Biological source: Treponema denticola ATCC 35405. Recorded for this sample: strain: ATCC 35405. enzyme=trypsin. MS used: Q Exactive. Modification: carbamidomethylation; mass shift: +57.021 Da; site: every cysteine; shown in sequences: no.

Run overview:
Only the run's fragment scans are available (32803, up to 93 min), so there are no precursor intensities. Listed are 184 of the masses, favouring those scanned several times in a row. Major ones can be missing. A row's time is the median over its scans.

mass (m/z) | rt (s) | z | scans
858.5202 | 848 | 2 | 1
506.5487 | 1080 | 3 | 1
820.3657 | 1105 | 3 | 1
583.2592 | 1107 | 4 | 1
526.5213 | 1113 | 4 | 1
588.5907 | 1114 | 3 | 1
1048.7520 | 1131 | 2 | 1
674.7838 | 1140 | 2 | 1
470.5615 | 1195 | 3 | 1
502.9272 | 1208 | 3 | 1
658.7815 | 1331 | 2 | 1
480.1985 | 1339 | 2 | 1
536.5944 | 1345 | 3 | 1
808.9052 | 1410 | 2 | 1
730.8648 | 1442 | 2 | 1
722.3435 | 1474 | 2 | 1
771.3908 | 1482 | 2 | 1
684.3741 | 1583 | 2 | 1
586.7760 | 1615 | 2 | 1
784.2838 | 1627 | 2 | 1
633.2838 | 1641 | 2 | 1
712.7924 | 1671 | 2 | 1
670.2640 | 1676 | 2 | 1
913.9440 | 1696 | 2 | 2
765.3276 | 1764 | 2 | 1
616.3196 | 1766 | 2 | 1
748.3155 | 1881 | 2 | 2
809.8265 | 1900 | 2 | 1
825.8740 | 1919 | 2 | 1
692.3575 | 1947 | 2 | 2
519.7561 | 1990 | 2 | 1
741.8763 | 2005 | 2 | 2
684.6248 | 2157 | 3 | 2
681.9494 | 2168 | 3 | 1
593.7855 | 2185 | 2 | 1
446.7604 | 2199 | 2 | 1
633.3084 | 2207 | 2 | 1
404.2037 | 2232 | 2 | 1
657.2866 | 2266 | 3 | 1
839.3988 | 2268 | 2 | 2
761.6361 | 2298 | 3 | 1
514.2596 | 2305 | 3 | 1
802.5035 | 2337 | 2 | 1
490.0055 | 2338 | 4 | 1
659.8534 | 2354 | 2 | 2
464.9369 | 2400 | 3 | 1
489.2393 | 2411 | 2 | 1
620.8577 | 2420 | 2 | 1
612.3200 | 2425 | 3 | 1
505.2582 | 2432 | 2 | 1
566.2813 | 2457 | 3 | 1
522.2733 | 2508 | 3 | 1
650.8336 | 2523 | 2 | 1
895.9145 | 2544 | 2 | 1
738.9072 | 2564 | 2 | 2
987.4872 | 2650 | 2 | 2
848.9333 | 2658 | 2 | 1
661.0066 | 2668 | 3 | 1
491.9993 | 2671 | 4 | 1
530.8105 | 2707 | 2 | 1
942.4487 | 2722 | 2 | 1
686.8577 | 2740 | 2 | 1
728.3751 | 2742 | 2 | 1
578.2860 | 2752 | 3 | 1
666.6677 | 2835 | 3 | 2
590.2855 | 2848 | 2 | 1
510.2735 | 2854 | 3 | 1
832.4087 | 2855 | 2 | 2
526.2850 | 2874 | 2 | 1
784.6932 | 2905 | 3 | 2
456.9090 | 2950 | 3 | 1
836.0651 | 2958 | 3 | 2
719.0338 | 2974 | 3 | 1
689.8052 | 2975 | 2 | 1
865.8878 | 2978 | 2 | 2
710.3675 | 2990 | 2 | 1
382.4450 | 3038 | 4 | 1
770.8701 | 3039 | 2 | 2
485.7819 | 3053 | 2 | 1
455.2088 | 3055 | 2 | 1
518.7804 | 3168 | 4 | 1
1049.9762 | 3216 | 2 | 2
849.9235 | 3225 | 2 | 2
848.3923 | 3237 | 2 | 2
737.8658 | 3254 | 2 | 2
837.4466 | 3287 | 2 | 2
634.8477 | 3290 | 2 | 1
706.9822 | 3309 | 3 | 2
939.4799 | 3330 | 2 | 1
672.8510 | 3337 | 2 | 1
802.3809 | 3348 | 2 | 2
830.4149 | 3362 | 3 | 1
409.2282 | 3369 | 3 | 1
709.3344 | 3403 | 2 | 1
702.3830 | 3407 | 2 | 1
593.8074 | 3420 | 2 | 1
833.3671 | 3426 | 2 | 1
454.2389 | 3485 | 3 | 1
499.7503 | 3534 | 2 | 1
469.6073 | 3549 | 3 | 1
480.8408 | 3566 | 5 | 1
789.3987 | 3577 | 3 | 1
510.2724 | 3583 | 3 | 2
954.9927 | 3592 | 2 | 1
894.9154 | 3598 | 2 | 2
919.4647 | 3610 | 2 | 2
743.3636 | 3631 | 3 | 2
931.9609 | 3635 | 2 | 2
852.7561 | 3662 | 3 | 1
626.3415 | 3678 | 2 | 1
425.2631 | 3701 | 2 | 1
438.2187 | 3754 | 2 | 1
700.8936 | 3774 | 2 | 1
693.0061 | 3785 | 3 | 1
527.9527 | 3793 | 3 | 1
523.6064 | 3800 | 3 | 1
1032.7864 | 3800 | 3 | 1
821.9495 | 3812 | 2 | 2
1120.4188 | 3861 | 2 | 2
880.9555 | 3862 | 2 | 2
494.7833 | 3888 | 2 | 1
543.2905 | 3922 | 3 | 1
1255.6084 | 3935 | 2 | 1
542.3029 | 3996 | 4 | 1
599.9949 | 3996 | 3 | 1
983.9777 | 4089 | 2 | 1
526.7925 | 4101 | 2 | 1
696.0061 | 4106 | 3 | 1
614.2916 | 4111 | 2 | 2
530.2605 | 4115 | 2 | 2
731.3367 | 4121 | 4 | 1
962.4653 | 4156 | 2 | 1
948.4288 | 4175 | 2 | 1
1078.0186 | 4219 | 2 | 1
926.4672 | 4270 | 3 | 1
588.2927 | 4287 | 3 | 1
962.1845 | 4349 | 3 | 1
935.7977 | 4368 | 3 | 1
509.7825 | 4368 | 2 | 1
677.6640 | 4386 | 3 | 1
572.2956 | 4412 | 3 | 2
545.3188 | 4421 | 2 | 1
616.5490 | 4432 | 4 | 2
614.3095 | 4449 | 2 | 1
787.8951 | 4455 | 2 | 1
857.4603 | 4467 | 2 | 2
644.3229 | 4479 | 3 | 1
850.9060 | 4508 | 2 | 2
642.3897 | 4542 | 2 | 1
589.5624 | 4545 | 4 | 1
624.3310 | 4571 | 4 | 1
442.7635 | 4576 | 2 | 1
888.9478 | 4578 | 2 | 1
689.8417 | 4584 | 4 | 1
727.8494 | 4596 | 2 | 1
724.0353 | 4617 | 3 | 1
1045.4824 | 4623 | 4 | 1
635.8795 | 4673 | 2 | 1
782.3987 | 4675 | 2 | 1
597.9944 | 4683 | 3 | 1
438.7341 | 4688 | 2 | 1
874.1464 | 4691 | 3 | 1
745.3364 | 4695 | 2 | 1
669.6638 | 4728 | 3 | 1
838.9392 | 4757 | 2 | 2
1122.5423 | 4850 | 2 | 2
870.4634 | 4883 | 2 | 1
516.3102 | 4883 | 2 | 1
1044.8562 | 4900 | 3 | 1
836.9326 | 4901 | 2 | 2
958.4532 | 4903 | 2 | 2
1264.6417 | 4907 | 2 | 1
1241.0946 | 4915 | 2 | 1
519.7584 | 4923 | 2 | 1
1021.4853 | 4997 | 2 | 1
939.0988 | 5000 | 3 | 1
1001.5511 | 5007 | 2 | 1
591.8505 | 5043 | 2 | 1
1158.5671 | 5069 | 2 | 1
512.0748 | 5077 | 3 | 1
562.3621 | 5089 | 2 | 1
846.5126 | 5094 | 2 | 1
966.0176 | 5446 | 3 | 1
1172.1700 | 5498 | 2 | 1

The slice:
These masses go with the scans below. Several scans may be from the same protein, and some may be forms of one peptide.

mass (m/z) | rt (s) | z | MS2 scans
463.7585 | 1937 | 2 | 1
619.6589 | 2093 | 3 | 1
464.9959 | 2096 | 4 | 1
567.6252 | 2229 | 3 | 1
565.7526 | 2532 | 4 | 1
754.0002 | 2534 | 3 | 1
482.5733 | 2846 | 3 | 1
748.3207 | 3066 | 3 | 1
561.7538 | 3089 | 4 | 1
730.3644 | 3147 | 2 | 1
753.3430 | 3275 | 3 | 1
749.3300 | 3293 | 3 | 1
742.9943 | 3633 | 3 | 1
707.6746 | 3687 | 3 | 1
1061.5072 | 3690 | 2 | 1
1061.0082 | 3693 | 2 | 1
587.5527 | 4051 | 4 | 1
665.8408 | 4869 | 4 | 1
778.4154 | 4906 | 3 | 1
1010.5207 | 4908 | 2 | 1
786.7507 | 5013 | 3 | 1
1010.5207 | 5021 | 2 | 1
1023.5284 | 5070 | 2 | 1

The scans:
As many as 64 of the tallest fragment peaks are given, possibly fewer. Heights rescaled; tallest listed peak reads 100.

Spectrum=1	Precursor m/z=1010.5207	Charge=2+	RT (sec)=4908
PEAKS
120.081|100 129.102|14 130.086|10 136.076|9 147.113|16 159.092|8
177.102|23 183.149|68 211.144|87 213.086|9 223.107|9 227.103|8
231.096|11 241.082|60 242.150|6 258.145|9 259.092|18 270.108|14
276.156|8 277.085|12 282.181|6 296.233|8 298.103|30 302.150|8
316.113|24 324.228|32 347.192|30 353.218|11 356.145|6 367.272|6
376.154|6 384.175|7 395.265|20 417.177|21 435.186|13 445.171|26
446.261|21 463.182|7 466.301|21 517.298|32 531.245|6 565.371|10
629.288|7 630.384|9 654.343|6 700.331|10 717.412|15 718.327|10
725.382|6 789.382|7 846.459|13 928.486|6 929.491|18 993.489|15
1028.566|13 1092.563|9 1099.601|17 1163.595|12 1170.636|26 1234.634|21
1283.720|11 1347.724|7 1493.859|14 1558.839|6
Top candidate: EEGFPLIAAVM(+15.99)ESIAVAEK
Est. probability: 0.99
Marked peaks:
- 120.081: imm F
- 129.102: y1-H2O
- 130.086: y1-NH3
- 147.113: y1
- 183.149: PL-CO internal
- 211.144: PL internal
- 231.096: a2
- 241.082: b2-H2O
- 242.150: AAV internal
- 258.145: y2-H2O
- 259.092: b2
- 276.156: y2
- 277.085: M(+15.99)E internal
- 298.103: b3-H2O
- 302.150: GFP internal
- 316.113: b3
- 324.228: PLI internal
- 347.192: y3
- 376.154: VM(+15.99)E internal
- 395.265: PLIA internal
- 435.186: a4
- 445.171: b4-H2O
- 446.261: y4
- 463.182: b4
- 466.301: PLIAA internal
- 517.298: y5
- 565.371: PLIAAV internal
- 630.384: y6
- 717.412: y7
- 846.459: y8
- 928.486: b9
- 929.491: y9-CH4SO
- 993.489: y9
- 1028.566: y10-CH4SO
- 1092.563: y10
- 1099.601: y11-CH4SO
- 1163.595: y11
- 1170.636: y12-CH4SO
- 1234.634: y12
- 1283.720: y13-CH4SO
- 1347.724: y13
- 1493.859: y15-CH4SO

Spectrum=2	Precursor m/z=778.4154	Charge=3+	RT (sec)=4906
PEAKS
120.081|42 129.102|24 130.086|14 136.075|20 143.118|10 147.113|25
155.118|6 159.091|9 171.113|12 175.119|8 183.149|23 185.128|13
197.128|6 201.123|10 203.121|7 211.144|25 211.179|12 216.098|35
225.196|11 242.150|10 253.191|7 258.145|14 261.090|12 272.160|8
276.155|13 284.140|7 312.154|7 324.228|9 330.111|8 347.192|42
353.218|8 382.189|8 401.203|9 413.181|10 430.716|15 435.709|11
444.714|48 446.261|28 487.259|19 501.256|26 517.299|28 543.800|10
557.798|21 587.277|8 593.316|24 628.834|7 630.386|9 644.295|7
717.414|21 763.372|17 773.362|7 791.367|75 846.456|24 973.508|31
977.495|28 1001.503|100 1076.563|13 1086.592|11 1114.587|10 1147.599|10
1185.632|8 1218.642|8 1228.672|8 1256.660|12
Top candidate: TAREEGFPLIAAVMESIAVAEK as its M+1 isotope
Est. probability: 0.99
Marked peaks:
- 120.081: imm F
- 129.102: y1-H2O
- 130.086: y1-NH3
- 143.118: AV-CO internal
- 147.113: y1
- 171.113: AV internal
- 183.149: PL-CO internal
- 185.128: IA internal
- 201.123: SI internal
- 211.144: PL internal
- 242.150: AAV internal
- 258.145: y2-H2O
- 261.090: ME internal
- 272.160: SIA internal
- 276.155: y2
- 324.228: PLI internal
- 347.192: y3
- 401.203: ESIA internal
- 435.709: b8-H2O^2
- 444.714: b8^2
- 446.261: y4
- 501.256: b9^2
- 517.299: y5
- 557.798: b10^2
- 587.277: b5
- 593.316: b11^2
- 628.834: b12^2
- 630.386: y6
- 644.295: b6
- 717.414: y7
- 763.372: a7
- 773.362: b7-H2O
- 791.367: b7
- 846.456: y8
- 973.508: a9
- 977.495: y9
- 1001.503: b9
- 1076.563: y10
- 1086.592: a10
- 1114.587: b10
- 1147.599: y11
- 1185.632: b11
- 1218.642: y12
- 1228.672: a12
- 1256.660: b12

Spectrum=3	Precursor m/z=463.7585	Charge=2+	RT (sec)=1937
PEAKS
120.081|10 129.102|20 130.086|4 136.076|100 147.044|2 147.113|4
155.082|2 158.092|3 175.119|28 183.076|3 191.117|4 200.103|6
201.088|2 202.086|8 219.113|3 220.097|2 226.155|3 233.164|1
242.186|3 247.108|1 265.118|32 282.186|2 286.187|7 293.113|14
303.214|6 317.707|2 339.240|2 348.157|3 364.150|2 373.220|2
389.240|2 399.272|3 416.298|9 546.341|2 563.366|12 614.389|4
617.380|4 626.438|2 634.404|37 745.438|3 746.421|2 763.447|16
Top candidate: YEAFIKR
Est. probability: 0.99
Marked peaks:
- 120.081: imm F
- 136.076: imm Y
- 158.092: y1-NH3
- 175.119: y1
- 183.076: EA-H2O internal
- 191.117: AF-CO internal
- 201.088: EA internal
- 219.113: AF internal
- 242.186: IK internal
- 265.118: a2
- 282.186: y4^2
- 286.187: y2-NH3
- 293.113: b2
- 303.214: y2
- 317.707: y5^2
- 348.157: EAF internal
- 364.150: b3
- 373.220: y6-H2O^2
- 399.272: y3-NH3
- 416.298: y3
- 546.341: y4-NH3
- 563.366: y4
- 617.380: y5-NH3
- 634.404: y5
- 745.438: y6-H2O
- 746.421: y6-NH3
- 763.447: y6

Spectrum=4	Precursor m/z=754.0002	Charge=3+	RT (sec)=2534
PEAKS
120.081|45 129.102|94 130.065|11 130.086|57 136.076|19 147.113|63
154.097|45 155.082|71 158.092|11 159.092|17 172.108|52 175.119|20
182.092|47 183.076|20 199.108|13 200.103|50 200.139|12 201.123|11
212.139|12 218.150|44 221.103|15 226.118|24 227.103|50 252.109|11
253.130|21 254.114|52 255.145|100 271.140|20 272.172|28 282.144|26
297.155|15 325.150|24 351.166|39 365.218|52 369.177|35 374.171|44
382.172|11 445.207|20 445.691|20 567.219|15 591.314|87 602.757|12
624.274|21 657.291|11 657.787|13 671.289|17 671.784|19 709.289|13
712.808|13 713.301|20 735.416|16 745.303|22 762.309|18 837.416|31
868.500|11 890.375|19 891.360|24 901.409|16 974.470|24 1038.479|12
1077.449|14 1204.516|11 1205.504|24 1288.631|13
Top candidate: QAAAGENHEWQHM(+15.99)YPEFAK
Est. probability: 0.90
Marked peaks:
- 120.081: imm F
- 129.102: y1-H2O
- 130.086: y1-NH3
- 136.076: imm Y
- 147.113: y1
- 159.092: imm W
- 172.108: a2
- 182.092: b2-H2O
- 183.076: b2-NH3
- 199.108: PE-CO internal
- 200.103: b2
- 200.139: y2-H2O
- 201.123: y2-NH3
- 218.150: y2
- 227.103: PE internal
- 252.109: NH internal
- 253.130: b3-H2O
- 254.114: b3-NH3
- 271.140: b3
- 325.150: b4-NH3
- 365.218: y3
- 369.177: y6-NH3^2
- 374.171: PEF internal
- 382.172: b5-NH3
- 445.207: PEFA internal
- 445.691: b9-H2O^2
- 591.314: y5
- 602.757: b11-H2O^2
- 624.274: b7-H2O
- 671.289: b12-H2O^2
- 671.784: b12-NH3^2
- 745.303: b13-NH3^2
- 837.416: y7-CH4SO
- 890.375: b9-H2O
- 891.360: b9-NH3
- 901.409: y7
- 974.470: y8-CH4SO
- 1038.479: y8
- 1204.516: b11-H2O
- 1205.504: b11-NH3

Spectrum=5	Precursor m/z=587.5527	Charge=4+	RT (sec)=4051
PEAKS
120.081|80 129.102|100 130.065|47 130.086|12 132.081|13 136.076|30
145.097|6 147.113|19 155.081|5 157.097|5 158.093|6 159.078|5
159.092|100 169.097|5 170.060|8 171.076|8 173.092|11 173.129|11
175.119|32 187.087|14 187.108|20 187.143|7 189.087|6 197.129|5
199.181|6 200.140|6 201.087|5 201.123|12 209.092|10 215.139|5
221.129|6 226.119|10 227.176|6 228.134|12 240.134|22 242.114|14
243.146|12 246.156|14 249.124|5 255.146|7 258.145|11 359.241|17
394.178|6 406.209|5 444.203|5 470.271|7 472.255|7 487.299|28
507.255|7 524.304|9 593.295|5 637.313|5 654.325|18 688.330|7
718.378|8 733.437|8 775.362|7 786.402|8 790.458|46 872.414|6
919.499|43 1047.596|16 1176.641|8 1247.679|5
Top candidate: NKYTFWASTAEKEGFVQIAR as its M+1 isotope
Est. probability: 0.99
Marked peaks:
- 120.081: imm F
- 136.076: imm Y
- 145.097: TA-CO internal
- 155.081: TA-H2O internal
- 158.093: y1-NH3
- 159.078: AS internal
- 159.092: imm W
- 171.076: ST-H2O internal
- 173.092: TA internal
- 175.119: y1
- 189.087: ST internal
- 200.140: VQ-CO internal
- 201.087: AE internal
- 221.129: TF-CO internal
- 226.119: b2-NH3
- 228.134: VQ internal
- 240.134: EK-H2O internal
- 243.146: b2
- 246.156: y2
- 249.124: TF internal
- 258.145: EK internal
- 359.241: y3
- 406.209: b3
- 470.271: y4-NH3
- 487.299: y4
- 507.255: b4
- 524.304: y9^2
- 654.325: b5
- 718.378: y13^2
- 733.437: y6
- 790.458: y7
- 919.499: y8
- 1047.596: y9
- 1176.641: y10
- 1247.679: y11

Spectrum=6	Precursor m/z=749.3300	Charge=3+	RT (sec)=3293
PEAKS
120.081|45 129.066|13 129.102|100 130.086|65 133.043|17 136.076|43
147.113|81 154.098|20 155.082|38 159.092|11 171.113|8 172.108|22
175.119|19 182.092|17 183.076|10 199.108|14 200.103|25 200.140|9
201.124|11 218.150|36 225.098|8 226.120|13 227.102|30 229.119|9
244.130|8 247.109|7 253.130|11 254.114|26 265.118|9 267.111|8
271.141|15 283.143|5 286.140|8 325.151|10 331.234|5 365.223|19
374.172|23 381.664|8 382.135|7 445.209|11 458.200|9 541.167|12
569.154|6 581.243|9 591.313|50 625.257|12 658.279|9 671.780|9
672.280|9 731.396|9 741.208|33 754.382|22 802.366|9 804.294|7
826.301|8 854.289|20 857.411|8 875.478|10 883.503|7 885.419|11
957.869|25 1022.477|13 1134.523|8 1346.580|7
Top candidate: QAAAGEN(+0.98)HEWQHMYPEFAK as its M+1 isotope
Est. probability: 0.45
Competing matches: QAAAGENHEWQ(+0.98)HMYPEFAK as its M+1 isotope, probability 0.40
Marked peaks (top candidate):
- 120.081: imm F
- 129.066: AG internal
- 129.102: y1-H2O
- 130.086: y1-NH3
- 136.076: imm Y
- 147.113: y1
- 159.092: imm W
- 172.108: a2
- 182.092: b2-H2O
- 183.076: b2-NH3
- 199.108: PE-CO internal
- 200.103: b2
- 200.140: y2-H2O
- 201.124: y2-NH3
- 218.150: y2
- 227.102: PE internal
- 253.130: b3-H2O
- 254.114: b3-NH3
- 267.111: HE internal
- 271.141: b3
- 325.151: b4-NH3
- 365.223: y3
- 374.172: PEF internal
- 381.664: b8-H2O^2
- 382.135: EN(+0.98)H internal
- 445.209: PEFA internal
- 581.243: HEWQ internal
- 591.313: y5
- 625.257: b7-H2O
- 671.780: b12-H2O^2
- 672.280: b12-NH3^2
- 754.382: y6
- 885.419: y7
- 1022.477: y8

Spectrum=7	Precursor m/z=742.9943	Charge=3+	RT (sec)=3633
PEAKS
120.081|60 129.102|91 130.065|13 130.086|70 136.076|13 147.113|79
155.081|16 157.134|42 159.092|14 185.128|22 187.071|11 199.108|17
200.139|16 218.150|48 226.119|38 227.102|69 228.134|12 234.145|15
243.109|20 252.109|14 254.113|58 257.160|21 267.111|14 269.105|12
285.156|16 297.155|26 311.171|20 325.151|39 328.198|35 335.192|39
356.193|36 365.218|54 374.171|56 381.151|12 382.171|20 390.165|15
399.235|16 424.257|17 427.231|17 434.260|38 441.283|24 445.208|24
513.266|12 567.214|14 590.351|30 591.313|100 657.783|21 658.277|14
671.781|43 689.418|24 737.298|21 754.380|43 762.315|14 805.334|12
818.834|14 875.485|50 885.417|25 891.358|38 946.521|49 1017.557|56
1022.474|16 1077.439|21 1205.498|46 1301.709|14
Relative to scan 4, the neutral mass is about 33.02 Da lighter. Shared peaks include that scan's y1, y2, y3 and y5.
Top candidate: (-17.03)-QAAAGENHEWQHMYPEFAK
Est. probability: 0.99
Marked peaks:
- 120.081: imm F
- 129.102: y1-H2O
- 130.086: y1-NH3
- 136.076: imm Y
- 147.113: y1
- 155.081: a2
- 159.092: imm W
- 187.071: GE internal
- 199.108: PE-CO internal
- 200.139: y2-H2O
- 218.150: y2
- 226.119: a3
- 227.102: PE internal
- 252.109: NH internal
- 254.113: b3
- 267.111: HE internal
- 269.105: HM internal
- 297.155: a4
- 325.151: b4
- 365.218: y3
- 374.171: PEF internal
- 381.151: ENH internal
- 382.171: b5
- 390.165: YPE internal
- 445.208: PEFA internal
- 591.313: y5
- 671.781: b12^2
- 737.298: b13^2
- 754.380: y6
- 762.315: b8
- 818.834: b14^2
- 885.417: y7
- 891.358: b9
- 1022.474: y8
- 1077.439: b10
- 1205.498: b11

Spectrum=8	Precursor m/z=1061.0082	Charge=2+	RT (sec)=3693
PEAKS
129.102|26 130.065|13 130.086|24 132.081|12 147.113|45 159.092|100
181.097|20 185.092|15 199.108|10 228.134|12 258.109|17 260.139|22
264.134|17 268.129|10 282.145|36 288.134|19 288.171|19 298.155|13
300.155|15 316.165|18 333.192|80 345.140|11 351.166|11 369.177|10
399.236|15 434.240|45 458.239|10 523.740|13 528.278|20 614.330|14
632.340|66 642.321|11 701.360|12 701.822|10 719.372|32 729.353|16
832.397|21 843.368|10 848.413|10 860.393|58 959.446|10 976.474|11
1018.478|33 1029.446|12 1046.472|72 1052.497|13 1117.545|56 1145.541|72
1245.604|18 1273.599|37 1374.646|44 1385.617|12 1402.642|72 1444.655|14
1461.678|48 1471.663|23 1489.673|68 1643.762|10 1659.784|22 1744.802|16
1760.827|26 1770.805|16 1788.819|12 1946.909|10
Top candidate: RLEENSMWVQESPTTWK
Est. probability: 0.99
Marked peaks:
- 129.102: y1-H2O
- 130.086: y1-NH3
- 147.113: y1
- 159.092: imm W
- 181.097: PT-H2O internal
- 185.092: SP internal
- 199.108: PT internal
- 228.134: VQ internal
- 258.109: QE internal
- 260.139: TW-CO internal
- 282.145: PTT-H2O internal
- 288.134: TW internal
- 300.155: PTT internal
- 316.165: y2-NH3
- 333.192: y2
- 345.140: QES internal
- 399.236: b3
- 434.240: y3
- 523.740: b8^2
- 528.278: b4
- 614.330: y5-H2O
- 632.340: y5
- 642.321: b5
- 701.360: y6-H2O
- 701.822: b11^2
- 719.372: y6
- 729.353: b6
- 832.397: a7
- 843.368: b7-NH3
- 848.413: y7
- 860.393: b7
- 959.446: y8-NH3
- 976.474: y8
- 1018.478: a8
- 1029.446: b8-NH3
- 1046.472: b8
- 1052.497: p-NH3^2
- 1117.545: a9
- 1145.541: b9
- 1245.604: a10
- 1273.599: b10
- 1374.646: y11-H2O
- 1385.617: b11-NH3
- 1402.642: b11
- 1461.678: y12-H2O
- 1471.663: b12-H2O
- 1489.673: b12
- 1760.827: a15
- 1770.805: b15-H2O
- 1788.819: b15
- 1946.909: y16-H2O

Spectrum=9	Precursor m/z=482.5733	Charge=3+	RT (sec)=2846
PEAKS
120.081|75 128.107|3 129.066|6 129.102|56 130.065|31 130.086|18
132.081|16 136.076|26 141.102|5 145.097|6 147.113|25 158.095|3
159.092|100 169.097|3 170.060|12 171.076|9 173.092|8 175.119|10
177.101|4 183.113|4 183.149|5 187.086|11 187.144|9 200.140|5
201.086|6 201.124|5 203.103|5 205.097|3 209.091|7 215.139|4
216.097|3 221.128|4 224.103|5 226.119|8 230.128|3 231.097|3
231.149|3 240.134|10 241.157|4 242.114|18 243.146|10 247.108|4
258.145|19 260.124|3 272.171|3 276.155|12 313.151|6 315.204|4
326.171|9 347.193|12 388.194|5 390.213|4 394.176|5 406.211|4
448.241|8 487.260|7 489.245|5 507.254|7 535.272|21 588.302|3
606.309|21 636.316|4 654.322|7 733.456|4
Top candidate: NKYTFWASTAEK
Est. probability: 0.99
Marked peaks:
- 120.081: imm F
- 129.102: y1-H2O
- 130.086: y1-NH3
- 136.076: imm Y
- 145.097: TA-CO internal
- 147.113: y1
- 159.092: imm W
- 173.092: TA internal
- 201.086: AE internal
- 226.119: b2-NH3
- 242.114: AST-H2O internal
- 243.146: b2
- 258.145: y2-H2O
- 260.124: AST internal
- 276.155: y2
- 347.193: y3
- 388.194: b3-H2O
- 406.211: b3
- 448.241: y4
- 489.245: b4-H2O
- 507.254: b4
- 535.272: y5
- 588.302: y6-H2O
- 606.309: y6
- 636.316: b5-H2O
- 654.322: b5

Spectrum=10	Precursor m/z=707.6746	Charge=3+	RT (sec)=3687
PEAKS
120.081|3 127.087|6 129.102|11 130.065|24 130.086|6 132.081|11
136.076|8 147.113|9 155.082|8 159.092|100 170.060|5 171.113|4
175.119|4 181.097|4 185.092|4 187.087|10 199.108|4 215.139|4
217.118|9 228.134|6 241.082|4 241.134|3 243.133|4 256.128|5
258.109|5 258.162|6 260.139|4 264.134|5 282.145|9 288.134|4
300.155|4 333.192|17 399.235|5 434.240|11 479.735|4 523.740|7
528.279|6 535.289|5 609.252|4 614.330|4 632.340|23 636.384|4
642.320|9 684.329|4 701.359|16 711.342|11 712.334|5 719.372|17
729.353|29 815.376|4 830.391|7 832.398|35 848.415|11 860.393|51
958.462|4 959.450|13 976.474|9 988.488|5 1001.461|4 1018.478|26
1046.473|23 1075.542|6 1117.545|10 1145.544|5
Same neutral mass as scan 8, at another charge and at about the same time. Recurring here: scan 8's b9, y1, y2, y3, y5, y6, y7 and y8.
Top candidate: RLEENSMWVQESPTTWK
Est. probability: 0.99
Marked peaks:
- 127.087: b2-NH3^2
- 129.102: y1-H2O
- 130.086: y1-NH3
- 147.113: y1
- 159.092: imm W
- 171.113: PT-CO internal
- 181.097: PT-H2O internal
- 185.092: SP internal
- 199.108: PT internal
- 215.139: LE-CO internal
- 228.134: VQ internal
- 243.133: LE internal
- 256.128: b4-NH3^2
- 258.109: QE internal
- 260.139: TW-CO internal
- 282.145: PTT-H2O internal
- 288.134: TW internal
- 300.155: PTT internal
- 333.192: y2
- 399.235: b3
- 434.240: y3
- 479.735: y8-H2O^2
- 523.740: b8^2
- 528.279: b4
- 535.289: y4
- 614.330: y5-H2O
- 632.340: y5
- 642.320: b5
- 701.359: y6-H2O
- 711.342: b6-H2O
- 719.372: y6
- 729.353: b6
- 832.398: a7
- 848.415: y7
- 860.393: b7
- 958.462: y8-H2O
- 959.450: y8-NH3
- 976.474: y8
- 1018.478: a8
- 1046.473: b8
- 1075.542: y9
- 1117.545: a9
- 1145.544: b9

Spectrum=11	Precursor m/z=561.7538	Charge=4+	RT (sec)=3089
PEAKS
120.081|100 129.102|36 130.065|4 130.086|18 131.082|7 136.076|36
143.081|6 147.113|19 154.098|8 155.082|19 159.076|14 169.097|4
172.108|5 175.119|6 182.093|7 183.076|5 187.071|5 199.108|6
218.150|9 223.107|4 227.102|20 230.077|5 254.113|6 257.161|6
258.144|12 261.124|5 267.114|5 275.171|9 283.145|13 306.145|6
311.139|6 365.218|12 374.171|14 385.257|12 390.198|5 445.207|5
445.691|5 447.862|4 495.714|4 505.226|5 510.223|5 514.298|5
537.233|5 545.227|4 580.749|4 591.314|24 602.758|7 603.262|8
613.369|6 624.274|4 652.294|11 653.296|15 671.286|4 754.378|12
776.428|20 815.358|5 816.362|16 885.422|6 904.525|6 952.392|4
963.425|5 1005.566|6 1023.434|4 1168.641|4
Against scan 4, the neutral mass is about 15.99 Da lighter. Recurring here: that scan's y1, y2, y3 and y5. Moved by the same mass: that scan's y7 to 885.422.
Top candidate: QAAAGENHEWQHMYPEFAK
Est. probability: 0.90
Marked peaks:
- 120.081: imm F
- 129.102: y1-H2O
- 130.086: y1-NH3
- 136.076: imm Y
- 143.081: AA internal
- 147.113: y1
- 159.076: GE-CO internal
- 172.108: a2
- 182.093: b2-H2O
- 183.076: b2-NH3
- 187.071: GE internal
- 199.108: PE-CO internal
- 218.150: y2
- 227.102: PE internal
- 254.113: b3-NH3
- 261.124: YP internal
- 365.218: y3
- 374.171: PEF internal
- 445.207: PEFA internal
- 445.691: b9-H2O^2
- 537.233: YPEF internal
- 591.314: y5
- 602.758: b11-H2O^2
- 603.262: b11-H2O^2 13C
- 624.274: b7-H2O
- 671.286: b12-H2O^2
- 754.378: y6
- 885.422: y7

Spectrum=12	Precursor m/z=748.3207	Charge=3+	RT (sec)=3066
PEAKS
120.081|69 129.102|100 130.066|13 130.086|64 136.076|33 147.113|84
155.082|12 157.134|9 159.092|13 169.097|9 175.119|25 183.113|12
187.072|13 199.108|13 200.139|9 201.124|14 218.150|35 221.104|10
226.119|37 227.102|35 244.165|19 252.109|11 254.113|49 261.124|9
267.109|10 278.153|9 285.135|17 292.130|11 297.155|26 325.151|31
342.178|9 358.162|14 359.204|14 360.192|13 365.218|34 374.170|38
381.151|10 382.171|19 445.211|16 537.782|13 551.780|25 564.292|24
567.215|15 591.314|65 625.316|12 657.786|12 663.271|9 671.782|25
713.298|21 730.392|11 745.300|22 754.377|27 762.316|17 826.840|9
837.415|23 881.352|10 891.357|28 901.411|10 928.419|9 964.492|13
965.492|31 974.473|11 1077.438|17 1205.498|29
Relative to scan 7, the neutral mass is about 15.98 Da heavier. The peaks in common include scan 7's b10, b11, b12^2, y1, y2, y3, y5 and y6. Moved by the same mass, divided by the ion's charge: that scan's b13^2 to 745.300, y7 to 901.411.
Top candidate: (-17.03)-QAAAGENHEWQHM(+15.99)YPEFAK
Est. probability: 0.90
Marked peaks:
- 120.081: imm F
- 129.102: y1-H2O
- 130.086: y1-NH3
- 136.076: imm Y
- 147.113: y1
- 155.082: a2
- 159.092: imm W
- 183.113: y3^2
- 187.072: GE internal
- 199.108: PE-CO internal
- 200.139: y2-H2O
- 201.124: y2-NH3
- 218.150: y2
- 226.119: a3
- 227.102: PE internal
- 252.109: NH internal
- 254.113: b3
- 261.124: YP internal
- 267.109: HE internal
- 297.155: a4
- 325.151: b4
- 365.218: y3
- 374.170: PEF internal
- 381.151: ENH internal
- 382.171: b5
- 445.211: PEFA internal
- 591.314: y5
- 663.271: b12-NH3^2
- 671.782: b12^2
- 745.300: b13^2
- 754.377: y6
- 762.316: b8
- 837.415: y7-CH4SO
- 891.357: b9
- 901.411: y7
- 974.473: y8-CH4SO
- 1077.438: b10
- 1205.498: b11

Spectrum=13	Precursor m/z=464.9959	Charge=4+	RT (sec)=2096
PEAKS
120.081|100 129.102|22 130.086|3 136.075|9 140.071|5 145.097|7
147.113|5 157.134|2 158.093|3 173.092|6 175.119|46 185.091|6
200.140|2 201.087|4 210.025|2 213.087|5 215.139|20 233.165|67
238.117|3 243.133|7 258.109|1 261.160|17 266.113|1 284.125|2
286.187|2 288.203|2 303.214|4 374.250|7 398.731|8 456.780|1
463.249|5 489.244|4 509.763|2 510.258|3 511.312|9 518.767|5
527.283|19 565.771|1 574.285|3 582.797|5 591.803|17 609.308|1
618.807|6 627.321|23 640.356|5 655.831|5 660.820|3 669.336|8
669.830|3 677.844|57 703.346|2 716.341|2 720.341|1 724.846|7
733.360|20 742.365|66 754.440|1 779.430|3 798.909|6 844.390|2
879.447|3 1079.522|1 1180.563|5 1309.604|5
Top candidate: IFIETAEQEREHAKR
Est. probability: 0.99
Marked peaks:
- 120.081: imm F
- 145.097: TA-CO internal
- 158.093: y1-NH3
- 173.092: TA internal
- 175.119: y1
- 200.140: AK internal
- 201.087: AE internal
- 215.139: IE-CO internal
- 233.165: a2
- 243.133: IE internal
- 258.109: EQ internal
- 261.160: b2
- 286.187: y2-NH3
- 303.214: y2
- 398.731: y6^2
- 463.249: y7^2
- 511.312: y4
- 518.767: y8-NH3^2
- 527.283: y8^2
- 582.797: y9-H2O^2
- 591.803: y9^2
- 609.308: b10^2
- 618.807: y10-NH3^2
- 627.321: y10^2
- 640.356: y5
- 669.336: y11-NH3^2
- 677.844: y11^2
- 733.360: b12-H2O^2
- 742.365: b12^2
- 779.430: y6-NH3
- 798.909: y13^2

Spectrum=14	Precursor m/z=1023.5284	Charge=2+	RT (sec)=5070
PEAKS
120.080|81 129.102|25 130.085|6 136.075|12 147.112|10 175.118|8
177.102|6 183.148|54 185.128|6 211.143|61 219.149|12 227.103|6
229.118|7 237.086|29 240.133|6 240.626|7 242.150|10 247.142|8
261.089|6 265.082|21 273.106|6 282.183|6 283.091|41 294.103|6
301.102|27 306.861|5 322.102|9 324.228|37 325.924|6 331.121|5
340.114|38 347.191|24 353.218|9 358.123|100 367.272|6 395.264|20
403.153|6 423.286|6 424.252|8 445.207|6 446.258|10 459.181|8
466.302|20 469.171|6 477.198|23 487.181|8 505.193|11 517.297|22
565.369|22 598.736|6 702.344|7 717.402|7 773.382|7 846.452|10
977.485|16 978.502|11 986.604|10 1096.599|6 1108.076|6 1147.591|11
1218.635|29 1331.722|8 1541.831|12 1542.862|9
Compared with scan 1, this peptide measures about 26.02 Da heavier. The peaks in common include that scan's y1, y3, y4, y5, y7 and y8.
Top candidate: (+42.01)-EEGFPLIAAVMESIAVAEK
Est. probability: 0.80
Marked peaks:
- 120.080: imm F
- 129.102: y1-H2O
- 130.085: y1-NH3
- 147.112: y1
- 183.148: PL-CO internal
- 185.128: IA internal
- 211.143: PL internal
- 242.150: AAV internal
- 261.089: ME internal
- 273.106: a2
- 283.091: b2-H2O
- 301.102: b2
- 324.228: PLI internal
- 340.114: b3-H2O
- 347.191: y3
- 358.123: b3
- 395.264: PLIA internal
- 446.258: y4
- 466.302: PLIAA internal
- 477.198: a4
- 487.181: b4-H2O
- 505.193: b4
- 517.297: y5
- 565.369: PLIAAV internal
- 717.402: y7
- 846.452: y8
- 977.485: y9
- 1147.591: y11
- 1218.635: y12
- 1331.722: y13
- 1541.831: y15

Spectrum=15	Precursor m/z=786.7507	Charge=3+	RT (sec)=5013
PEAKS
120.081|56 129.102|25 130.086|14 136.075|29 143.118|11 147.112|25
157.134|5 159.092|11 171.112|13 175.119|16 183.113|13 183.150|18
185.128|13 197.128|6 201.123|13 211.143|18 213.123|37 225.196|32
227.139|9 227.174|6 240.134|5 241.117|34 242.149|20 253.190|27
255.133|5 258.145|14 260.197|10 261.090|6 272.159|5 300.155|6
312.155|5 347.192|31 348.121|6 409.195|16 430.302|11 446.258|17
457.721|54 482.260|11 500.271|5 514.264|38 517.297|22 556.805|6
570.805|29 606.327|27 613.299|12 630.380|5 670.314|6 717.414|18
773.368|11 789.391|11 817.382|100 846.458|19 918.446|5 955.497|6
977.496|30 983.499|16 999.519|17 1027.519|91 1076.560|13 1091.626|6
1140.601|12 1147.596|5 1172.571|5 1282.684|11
Relative to scan 1, the neutral mass is about 338.20 Da heavier. Shared peaks include that scan's y1, y3, y4, y5, y6, y7 and y8.
Top candidate: (+26.02)-TAREEGFPLIAAVMESIAVAEK
Est. probability: 0.85
Marked peaks:
- 120.081: imm F
- 129.102: y1-H2O
- 130.086: y1-NH3
- 147.112: y1
- 157.134: IA-CO internal
- 171.112: a2
- 183.113: SI-H2O internal
- 183.150: PL-CO internal
- 185.128: IA internal
- 201.123: SI internal
- 211.143: PL internal
- 227.174: LI internal
- 242.149: AAV internal
- 258.145: y2-H2O
- 261.090: ME internal
- 272.159: SIA internal
- 300.155: VAE internal
- 347.192: y3
- 348.121: MES internal
- 409.195: b7^2
- 446.258: y4
- 457.721: b8^2
- 500.271: y5-NH3
- 514.264: b9^2
- 517.297: y5
- 570.805: b10^2
- 606.327: b11^2
- 613.299: b5
- 630.380: y6
- 670.314: b6
- 717.414: y7
- 789.391: a7
- 817.382: b7
- 846.458: y8
- 977.496: y9
- 999.519: a9
- 1027.519: b9
- 1076.560: y10
- 1140.601: b10
- 1147.596: y11
- 1282.684: b12

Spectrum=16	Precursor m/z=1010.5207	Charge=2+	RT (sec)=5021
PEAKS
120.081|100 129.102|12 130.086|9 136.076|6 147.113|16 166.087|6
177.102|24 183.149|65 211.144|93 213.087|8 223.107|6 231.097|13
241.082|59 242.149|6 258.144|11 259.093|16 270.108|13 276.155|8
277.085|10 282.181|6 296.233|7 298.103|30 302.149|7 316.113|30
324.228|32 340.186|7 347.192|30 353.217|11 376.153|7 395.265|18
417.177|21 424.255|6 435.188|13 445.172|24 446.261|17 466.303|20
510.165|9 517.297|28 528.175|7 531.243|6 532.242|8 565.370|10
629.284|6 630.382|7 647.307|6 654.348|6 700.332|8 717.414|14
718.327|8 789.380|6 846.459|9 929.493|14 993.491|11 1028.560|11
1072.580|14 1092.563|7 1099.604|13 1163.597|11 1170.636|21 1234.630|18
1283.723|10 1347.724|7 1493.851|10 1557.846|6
The same precursor as scan 1, but 2 min later. The peaks in common include scan 1's y6, y7, y8, y9, y10, y11, y12 and y13.
Top candidate: EEGFPLIAAVM(+15.99)ESIAVAEK
Est. probability: 0.99
Marked peaks:
- 120.081: imm F
- 129.102: y1-H2O
- 130.086: y1-NH3
- 147.113: y1
- 183.149: PL-CO internal
- 211.144: PL internal
- 231.097: a2
- 241.082: b2-H2O
- 242.149: AAV internal
- 258.144: y2-H2O
- 259.093: b2
- 276.155: y2
- 277.085: M(+15.99)E internal
- 298.103: b3-H2O
- 302.149: GFP internal
- 316.113: b3
- 324.228: PLI internal
- 347.192: y3
- 376.153: VM(+15.99)E internal
- 395.265: PLIA internal
- 445.172: b4-H2O
- 446.261: y4
- 466.303: PLIAA internal
- 517.297: y5
- 565.370: PLIAAV internal
- 630.382: y6
- 717.414: y7
- 846.459: y8
- 929.493: y9-CH4SO
- 993.491: y9
- 1028.560: y10-CH4SO
- 1092.563: y10
- 1099.604: y11-CH4SO
- 1163.597: y11
- 1170.636: y12-CH4SO
- 1234.630: y12
- 1283.723: y13-CH4SO
- 1347.724: y13
- 1493.851: y15-CH4SO
- 1557.846: y15

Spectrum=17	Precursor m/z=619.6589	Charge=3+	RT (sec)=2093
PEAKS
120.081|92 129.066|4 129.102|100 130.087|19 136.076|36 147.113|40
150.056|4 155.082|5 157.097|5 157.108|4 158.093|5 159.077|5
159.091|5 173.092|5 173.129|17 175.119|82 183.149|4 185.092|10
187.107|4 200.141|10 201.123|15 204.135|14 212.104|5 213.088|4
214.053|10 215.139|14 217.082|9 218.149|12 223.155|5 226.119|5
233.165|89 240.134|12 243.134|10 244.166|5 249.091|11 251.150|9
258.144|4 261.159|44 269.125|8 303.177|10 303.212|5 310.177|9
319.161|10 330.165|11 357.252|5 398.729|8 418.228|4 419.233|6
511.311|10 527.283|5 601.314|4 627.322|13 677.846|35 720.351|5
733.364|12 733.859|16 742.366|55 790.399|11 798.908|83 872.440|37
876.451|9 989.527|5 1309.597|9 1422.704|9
Same neutral mass as scan 13, in a different charge state and at about the same time. The peaks in common include that scan's y1, y2, y4, y6^2, y8^2, y10^2, y11^2 and y13^2.
Top candidate: IFIETAEQEREHAKR
Est. probability: 0.99
Marked peaks:
- 120.081: imm F
- 155.082: TA-H2O internal
- 157.108: y1-H2O
- 158.093: y1-NH3
- 173.092: TA internal
- 175.119: y1
- 200.141: AK internal
- 215.139: IE-CO internal
- 233.165: a2
- 243.134: IE internal
- 261.159: b2
- 303.212: y2
- 398.729: y6^2
- 511.311: y4
- 527.283: y8^2
- 627.322: y10^2
- 677.846: y11^2
- 733.364: b12-H2O^2
- 733.859: b12-NH3^2
- 742.366: b12^2
- 790.399: y13-NH3^2
- 798.908: y13^2
- 872.440: y14^2

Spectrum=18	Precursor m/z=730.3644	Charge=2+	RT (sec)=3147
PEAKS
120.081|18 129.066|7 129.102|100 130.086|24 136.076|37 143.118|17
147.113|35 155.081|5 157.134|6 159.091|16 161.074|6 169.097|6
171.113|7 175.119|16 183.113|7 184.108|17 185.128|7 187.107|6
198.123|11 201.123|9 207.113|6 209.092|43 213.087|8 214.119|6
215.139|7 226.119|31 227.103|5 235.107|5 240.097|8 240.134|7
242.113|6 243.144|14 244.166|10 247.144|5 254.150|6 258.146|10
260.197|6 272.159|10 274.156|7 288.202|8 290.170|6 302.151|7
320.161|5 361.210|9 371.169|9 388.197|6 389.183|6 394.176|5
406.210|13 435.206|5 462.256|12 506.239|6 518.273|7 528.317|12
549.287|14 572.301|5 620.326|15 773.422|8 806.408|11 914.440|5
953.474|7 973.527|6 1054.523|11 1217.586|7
Against scan 9, this peptide measures about 14.02 Da heavier. Shared peaks include that scan's b2, b3 and y1. Moved by the same mass: scan 9's y2 to 290.170, y3 to 361.210, y4 to 462.256, y5 to 549.287, y6 to 620.326.
Top candidate: NKYTFWASTAE(+14.02)K
Est. probability: 0.90
Marked peaks:
- 120.081: imm F
- 129.102: y1-H2O
- 130.086: y1-NH3
- 136.076: imm Y
- 147.113: y1
- 159.091: imm W
- 226.119: b2-NH3
- 243.144: b2
- 272.159: y2-H2O
- 290.170: y2
- 302.151: y6-NH3^2
- 361.210: y3
- 388.197: b3-H2O
- 389.183: b3-NH3
- 406.210: b3
- 435.206: TFW internal
- 462.256: y4
- 506.239: TFWA internal
- 549.287: y5
- 620.326: y6
- 806.408: y7
- 953.474: y8
- 1054.523: y9
- 1217.586: y10

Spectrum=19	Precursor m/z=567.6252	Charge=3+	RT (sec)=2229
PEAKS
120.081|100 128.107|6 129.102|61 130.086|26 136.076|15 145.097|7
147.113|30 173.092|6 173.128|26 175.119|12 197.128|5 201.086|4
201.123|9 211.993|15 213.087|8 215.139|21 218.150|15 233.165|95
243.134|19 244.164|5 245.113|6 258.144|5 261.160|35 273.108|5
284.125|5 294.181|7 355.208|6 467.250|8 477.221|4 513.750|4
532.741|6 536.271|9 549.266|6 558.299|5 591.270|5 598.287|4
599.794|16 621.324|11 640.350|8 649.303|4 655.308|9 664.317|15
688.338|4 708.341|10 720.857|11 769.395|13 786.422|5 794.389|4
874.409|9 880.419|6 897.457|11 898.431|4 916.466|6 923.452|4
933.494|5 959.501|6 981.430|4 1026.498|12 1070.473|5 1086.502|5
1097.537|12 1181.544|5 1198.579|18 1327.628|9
Against scan 13, this peptide measures about 156.10 Da lighter. Recurring here: scan 13's b2. Shifted by that mass, divided by the ion's charge: that scan's y2 to 147.113 (y1 here), y4 to 355.208 (y3 here), y9^2 to 513.750 (y8^2 here), y10^2 to 549.266 (y9^2 here), y11^2 to 599.794 (y10^2 here).
Top candidate: IFIETAEQEREHAK
Est. probability: 0.99
Marked peaks:
- 120.081: imm F
- 129.102: y1-H2O
- 130.086: y1-NH3
- 145.097: TA-CO internal
- 147.113: y1
- 173.092: TA internal
- 201.086: AE internal
- 201.123: y2-NH3
- 215.139: IE-CO internal
- 218.150: y2
- 233.165: a2
- 243.134: IE internal
- 261.160: b2
- 355.208: y3
- 513.750: y8^2
- 549.266: y9^2
- 599.794: y10^2
- 640.350: y5
- 655.308: y11-H2O^2
- 664.317: y11^2
- 720.857: y12^2
- 769.395: y6
- 794.389: y13^2
- 880.419: y7-NH3
- 897.457: y7
- 1026.498: y8
- 1097.537: y9
- 1181.544: y10-NH3
- 1198.579: y10
- 1327.628: y11

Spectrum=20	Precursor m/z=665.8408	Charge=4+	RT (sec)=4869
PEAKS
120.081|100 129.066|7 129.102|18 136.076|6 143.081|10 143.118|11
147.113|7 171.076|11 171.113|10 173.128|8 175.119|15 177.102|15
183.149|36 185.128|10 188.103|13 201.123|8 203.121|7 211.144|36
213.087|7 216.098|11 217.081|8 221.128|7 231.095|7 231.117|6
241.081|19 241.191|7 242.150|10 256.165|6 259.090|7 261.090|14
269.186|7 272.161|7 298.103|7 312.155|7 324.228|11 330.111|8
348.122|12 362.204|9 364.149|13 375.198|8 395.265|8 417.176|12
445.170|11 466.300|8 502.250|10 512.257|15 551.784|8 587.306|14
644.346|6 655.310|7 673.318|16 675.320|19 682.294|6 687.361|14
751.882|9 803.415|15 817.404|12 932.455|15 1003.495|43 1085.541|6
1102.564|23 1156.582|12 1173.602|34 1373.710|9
Top candidate: EEGFPLIAAVMESIAVAEKYHAER
Est. probability: 0.99
Marked peaks:
- 120.081: imm F
- 136.076: imm Y
- 143.081: AA internal
- 143.118: AV-CO internal
- 171.113: AV internal
- 173.128: SI-CO internal
- 175.119: y1
- 183.149: PL-CO internal
- 185.128: IA internal
- 188.103: y3^2
- 201.123: SI internal
- 203.121: VM-CO internal
- 211.144: PL internal
- 217.081: ES internal
- 231.095: a2
- 231.117: VM internal
- 241.081: b2-H2O
- 242.150: AAV internal
- 256.165: IAA internal
- 259.090: b2
- 261.090: ME internal
- 272.161: SIA internal
- 298.103: b3-H2O
- 324.228: PLI internal
- 330.111: MES-H2O internal
- 348.122: MES internal
- 375.198: y3
- 395.265: PLIA internal
- 445.170: b4-H2O
- 466.300: PLIAA internal
- 502.250: y8^2
- 512.257: y4
- 551.784: y9^2
- 587.306: y10^2
- 655.310: b6-H2O
- 673.318: b6
- 675.320: y5
- 687.361: y12^2
- 751.882: y13^2
- 803.415: y6
- 817.404: y14^2
- 932.455: y7
- 1003.495: y8
- 1085.541: y9-NH3
- 1102.564: y9
- 1156.582: y10-NH3
- 1173.602: y10
- 1373.710: y12

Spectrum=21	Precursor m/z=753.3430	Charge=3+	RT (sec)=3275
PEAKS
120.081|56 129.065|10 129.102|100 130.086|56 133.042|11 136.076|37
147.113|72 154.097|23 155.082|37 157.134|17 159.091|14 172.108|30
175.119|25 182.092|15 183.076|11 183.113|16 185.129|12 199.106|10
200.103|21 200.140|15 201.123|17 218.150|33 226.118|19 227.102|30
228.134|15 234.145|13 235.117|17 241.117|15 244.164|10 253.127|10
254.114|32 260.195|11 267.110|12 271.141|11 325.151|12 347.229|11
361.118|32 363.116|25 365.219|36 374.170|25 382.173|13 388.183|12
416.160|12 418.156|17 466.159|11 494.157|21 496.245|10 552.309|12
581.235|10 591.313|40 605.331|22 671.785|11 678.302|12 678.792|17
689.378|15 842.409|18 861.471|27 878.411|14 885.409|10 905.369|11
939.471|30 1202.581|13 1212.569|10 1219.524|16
Top candidate: QAAAGENHE(+14.02)WQHMYPEFAK
Est. probability: 0.20
Competing matches: QAAAGE(+14.02)NHEWQHMYPEFAK, probability 0.20
The doubt is over which residue is modified.
Marked peaks (top candidate):
- 120.081: imm F
- 129.065: AG internal
- 129.102: y1-H2O
- 130.086: y1-NH3
- 136.076: imm Y
- 147.113: y1
- 159.091: imm W
- 172.108: a2
- 182.092: b2-H2O
- 183.076: b2-NH3
- 183.113: y3^2
- 199.106: PE-CO internal
- 200.103: b2
- 200.140: y2-H2O
- 201.123: y2-NH3
- 218.150: y2
- 227.102: PE internal
- 253.127: b3-H2O
- 254.114: b3-NH3
- 271.141: b3
- 325.151: b4-NH3
- 365.219: y3
- 374.170: PEF internal
- 382.173: b5-NH3
- 591.313: y5
- 678.302: b12-H2O^2
- 678.792: b12-NH3^2
- 905.369: b9-NH3
- 1219.524: b11-NH3

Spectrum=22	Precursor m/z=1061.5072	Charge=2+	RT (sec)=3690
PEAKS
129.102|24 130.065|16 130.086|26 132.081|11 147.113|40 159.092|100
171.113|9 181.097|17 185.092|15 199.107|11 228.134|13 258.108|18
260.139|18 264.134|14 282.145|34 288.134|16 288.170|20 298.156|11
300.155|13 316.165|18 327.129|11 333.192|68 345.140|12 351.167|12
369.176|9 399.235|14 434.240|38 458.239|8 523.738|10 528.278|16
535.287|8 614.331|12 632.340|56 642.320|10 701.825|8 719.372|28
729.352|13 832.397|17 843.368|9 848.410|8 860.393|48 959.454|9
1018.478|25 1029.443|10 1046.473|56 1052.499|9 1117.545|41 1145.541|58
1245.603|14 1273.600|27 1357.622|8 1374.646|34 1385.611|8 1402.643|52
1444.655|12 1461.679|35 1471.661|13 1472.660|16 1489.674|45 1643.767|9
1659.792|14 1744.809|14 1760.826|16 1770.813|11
Top candidate: RLEENSMWVQESPTTWK as its M+1 isotope
Est. probability: 0.99
Marked peaks:
- 129.102: y1-H2O
- 130.086: y1-NH3
- 147.113: y1
- 159.092: imm W
- 171.113: PT-CO internal
- 181.097: PT-H2O internal
- 185.092: SP internal
- 199.107: PT internal
- 228.134: VQ internal
- 258.108: QE internal
- 260.139: TW-CO internal
- 282.145: PTT-H2O internal
- 288.134: TW internal
- 300.155: PTT internal
- 316.165: y2-NH3
- 327.129: QES-H2O internal
- 333.192: y2
- 345.140: QES internal
- 399.235: b3
- 434.240: y3
- 523.738: b8^2
- 528.278: b4
- 535.287: y4
- 614.331: y5-H2O
- 632.340: y5
- 642.320: b5
- 701.825: b11^2
- 719.372: y6
- 729.352: b6
- 832.397: a7
- 843.368: b7-NH3
- 848.410: y7
- 860.393: b7
- 959.454: y8-NH3
- 1018.478: a8
- 1029.443: b8-NH3
- 1046.473: b8
- 1052.499: p-NH3^2
- 1117.545: a9
- 1145.541: b9
- 1245.603: a10
- 1273.600: b10
- 1374.646: y11-H2O
- 1385.611: b11-NH3
- 1402.643: b11
- 1461.679: y12-H2O
- 1471.661: b12-H2O
- 1472.660: b12-NH3
- 1489.674: b12
- 1770.813: b15-H2O

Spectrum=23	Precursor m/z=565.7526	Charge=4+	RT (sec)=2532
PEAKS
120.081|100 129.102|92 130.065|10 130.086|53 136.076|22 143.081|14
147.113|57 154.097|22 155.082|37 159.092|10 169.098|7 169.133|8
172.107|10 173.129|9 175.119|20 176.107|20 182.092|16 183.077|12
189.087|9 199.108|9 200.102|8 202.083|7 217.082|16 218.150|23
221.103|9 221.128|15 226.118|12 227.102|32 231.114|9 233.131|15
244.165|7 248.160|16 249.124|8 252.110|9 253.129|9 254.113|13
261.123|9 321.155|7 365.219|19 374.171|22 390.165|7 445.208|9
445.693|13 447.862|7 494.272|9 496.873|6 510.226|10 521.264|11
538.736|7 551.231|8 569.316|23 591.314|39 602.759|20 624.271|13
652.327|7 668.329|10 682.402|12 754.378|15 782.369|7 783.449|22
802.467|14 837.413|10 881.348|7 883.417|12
The same neutral mass as scan 4, at another charge and at about the same time. Shared peaks include that scan's b2, y1, y2, y3 and y5.
Top candidate: QAAAGENHEWQHM(+15.99)YPEFAK
Est. probability: 0.90
Marked peaks:
- 120.081: imm F
- 129.102: y1-H2O
- 130.086: y1-NH3
- 136.076: imm Y
- 143.081: AA internal
- 147.113: y1
- 159.092: imm W
- 172.107: a2
- 182.092: b2-H2O
- 183.077: b2-NH3
- 199.108: PE-CO internal
- 200.102: b2
- 218.150: y2
- 227.102: PE internal
- 252.110: NH internal
- 253.129: b3-H2O
- 254.113: b3-NH3
- 261.123: YP internal
- 365.219: y3
- 374.171: PEF internal
- 390.165: YPE internal
- 445.208: PEFA internal
- 445.693: b9-H2O^2
- 510.226: b6-H2O
- 538.736: b10-H2O^2
- 591.314: y5
- 602.759: b11-H2O^2
- 624.271: b7-H2O
- 754.378: y6
- 837.413: y7-CH4SO

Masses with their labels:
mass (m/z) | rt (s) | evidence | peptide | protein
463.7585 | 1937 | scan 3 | YEAFIKR | Rubrerythrin (Q73QK9)
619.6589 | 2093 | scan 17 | IFIETAEQEREHAKR | Rubrerythrin (Q73QK9)
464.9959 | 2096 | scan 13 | IFIETAEQEREHAKR | Rubrerythrin (Q73QK9)
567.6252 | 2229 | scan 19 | IFIETAEQEREHAK | Rubrerythrin (Q73QK9)
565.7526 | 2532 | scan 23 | QAAAGENHEWQHM(+15.99)YPEFAK | Rubrerythrin (Q73QK9)
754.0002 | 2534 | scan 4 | QAAAGENHEWQHM(+15.99)YPEFAK | Rubrerythrin (Q73QK9)
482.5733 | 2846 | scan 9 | NKYTFWASTAEK | Rubrerythrin (Q73QK9)
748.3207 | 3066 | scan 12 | (-17.03)-QAAAGENHEWQHM(+15.99)YPEFAK | Rubrerythrin (Q73QK9)
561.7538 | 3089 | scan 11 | QAAAGENHEWQHMYPEFAK | Rubrerythrin (Q73QK9)
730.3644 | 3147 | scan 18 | NKYTFWASTAE(+14.02)K | Rubrerythrin (Q73QK9)
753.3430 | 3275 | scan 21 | QAAAGENHE(+14.02)WQHMYPEFAK (only a guess) | Rubrerythrin (Q73QK9), if the peptide is right
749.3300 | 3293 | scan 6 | QAAAGEN(+0.98)HEWQHMYPEFAK as its M+1 isotope (uncertain) | Rubrerythrin (Q73QK9)
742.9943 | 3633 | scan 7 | (-17.03)-QAAAGENHEWQHMYPEFAK | Rubrerythrin (Q73QK9)
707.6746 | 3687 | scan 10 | RLEENSMWVQESPTTWK | Rubrerythrin (Q73QK9)
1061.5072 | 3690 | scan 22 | RLEENSMWVQESPTTWK as its M+1 isotope | Rubrerythrin (Q73QK9)
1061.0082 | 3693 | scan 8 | RLEENSMWVQESPTTWK | Rubrerythrin (Q73QK9)
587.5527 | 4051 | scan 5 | NKYTFWASTAEKEGFVQIAR as its M+1 isotope | Rubrerythrin (Q73QK9)
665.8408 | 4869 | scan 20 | EEGFPLIAAVMESIAVAEKYHAER | Rubrerythrin (Q73QK9)
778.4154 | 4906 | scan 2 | TAREEGFPLIAAVMESIAVAEK as its M+1 isotope | Rubrerythrin (Q73QK9)
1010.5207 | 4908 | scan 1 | EEGFPLIAAVM(+15.99)ESIAVAEK | Rubrerythrin (Q73QK9)
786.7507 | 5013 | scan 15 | (+26.02)-TAREEGFPLIAAVMESIAVAEK | Rubrerythrin (Q73QK9)
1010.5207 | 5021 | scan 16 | EEGFPLIAAVM(+15.99)ESIAVAEK | Rubrerythrin (Q73QK9)
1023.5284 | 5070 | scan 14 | (+42.01)-EEGFPLIAAVMESIAVAEK (uncertain) | Rubrerythrin (Q73QK9), if the peptide is right

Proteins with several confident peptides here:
- Scans 1, 2, 3, 4, 5, 6, 7, 8, 9, 10, 11, 12, 13, 15, 16, 17, 18, 19, 20, 22 and 23: 10 peptides of Rubrerythrin (TDE_0434, Q73QK9). These scans cover residues 25-59 and 89-157 of its 191 residues. Scans 14 and 21 may belong here too.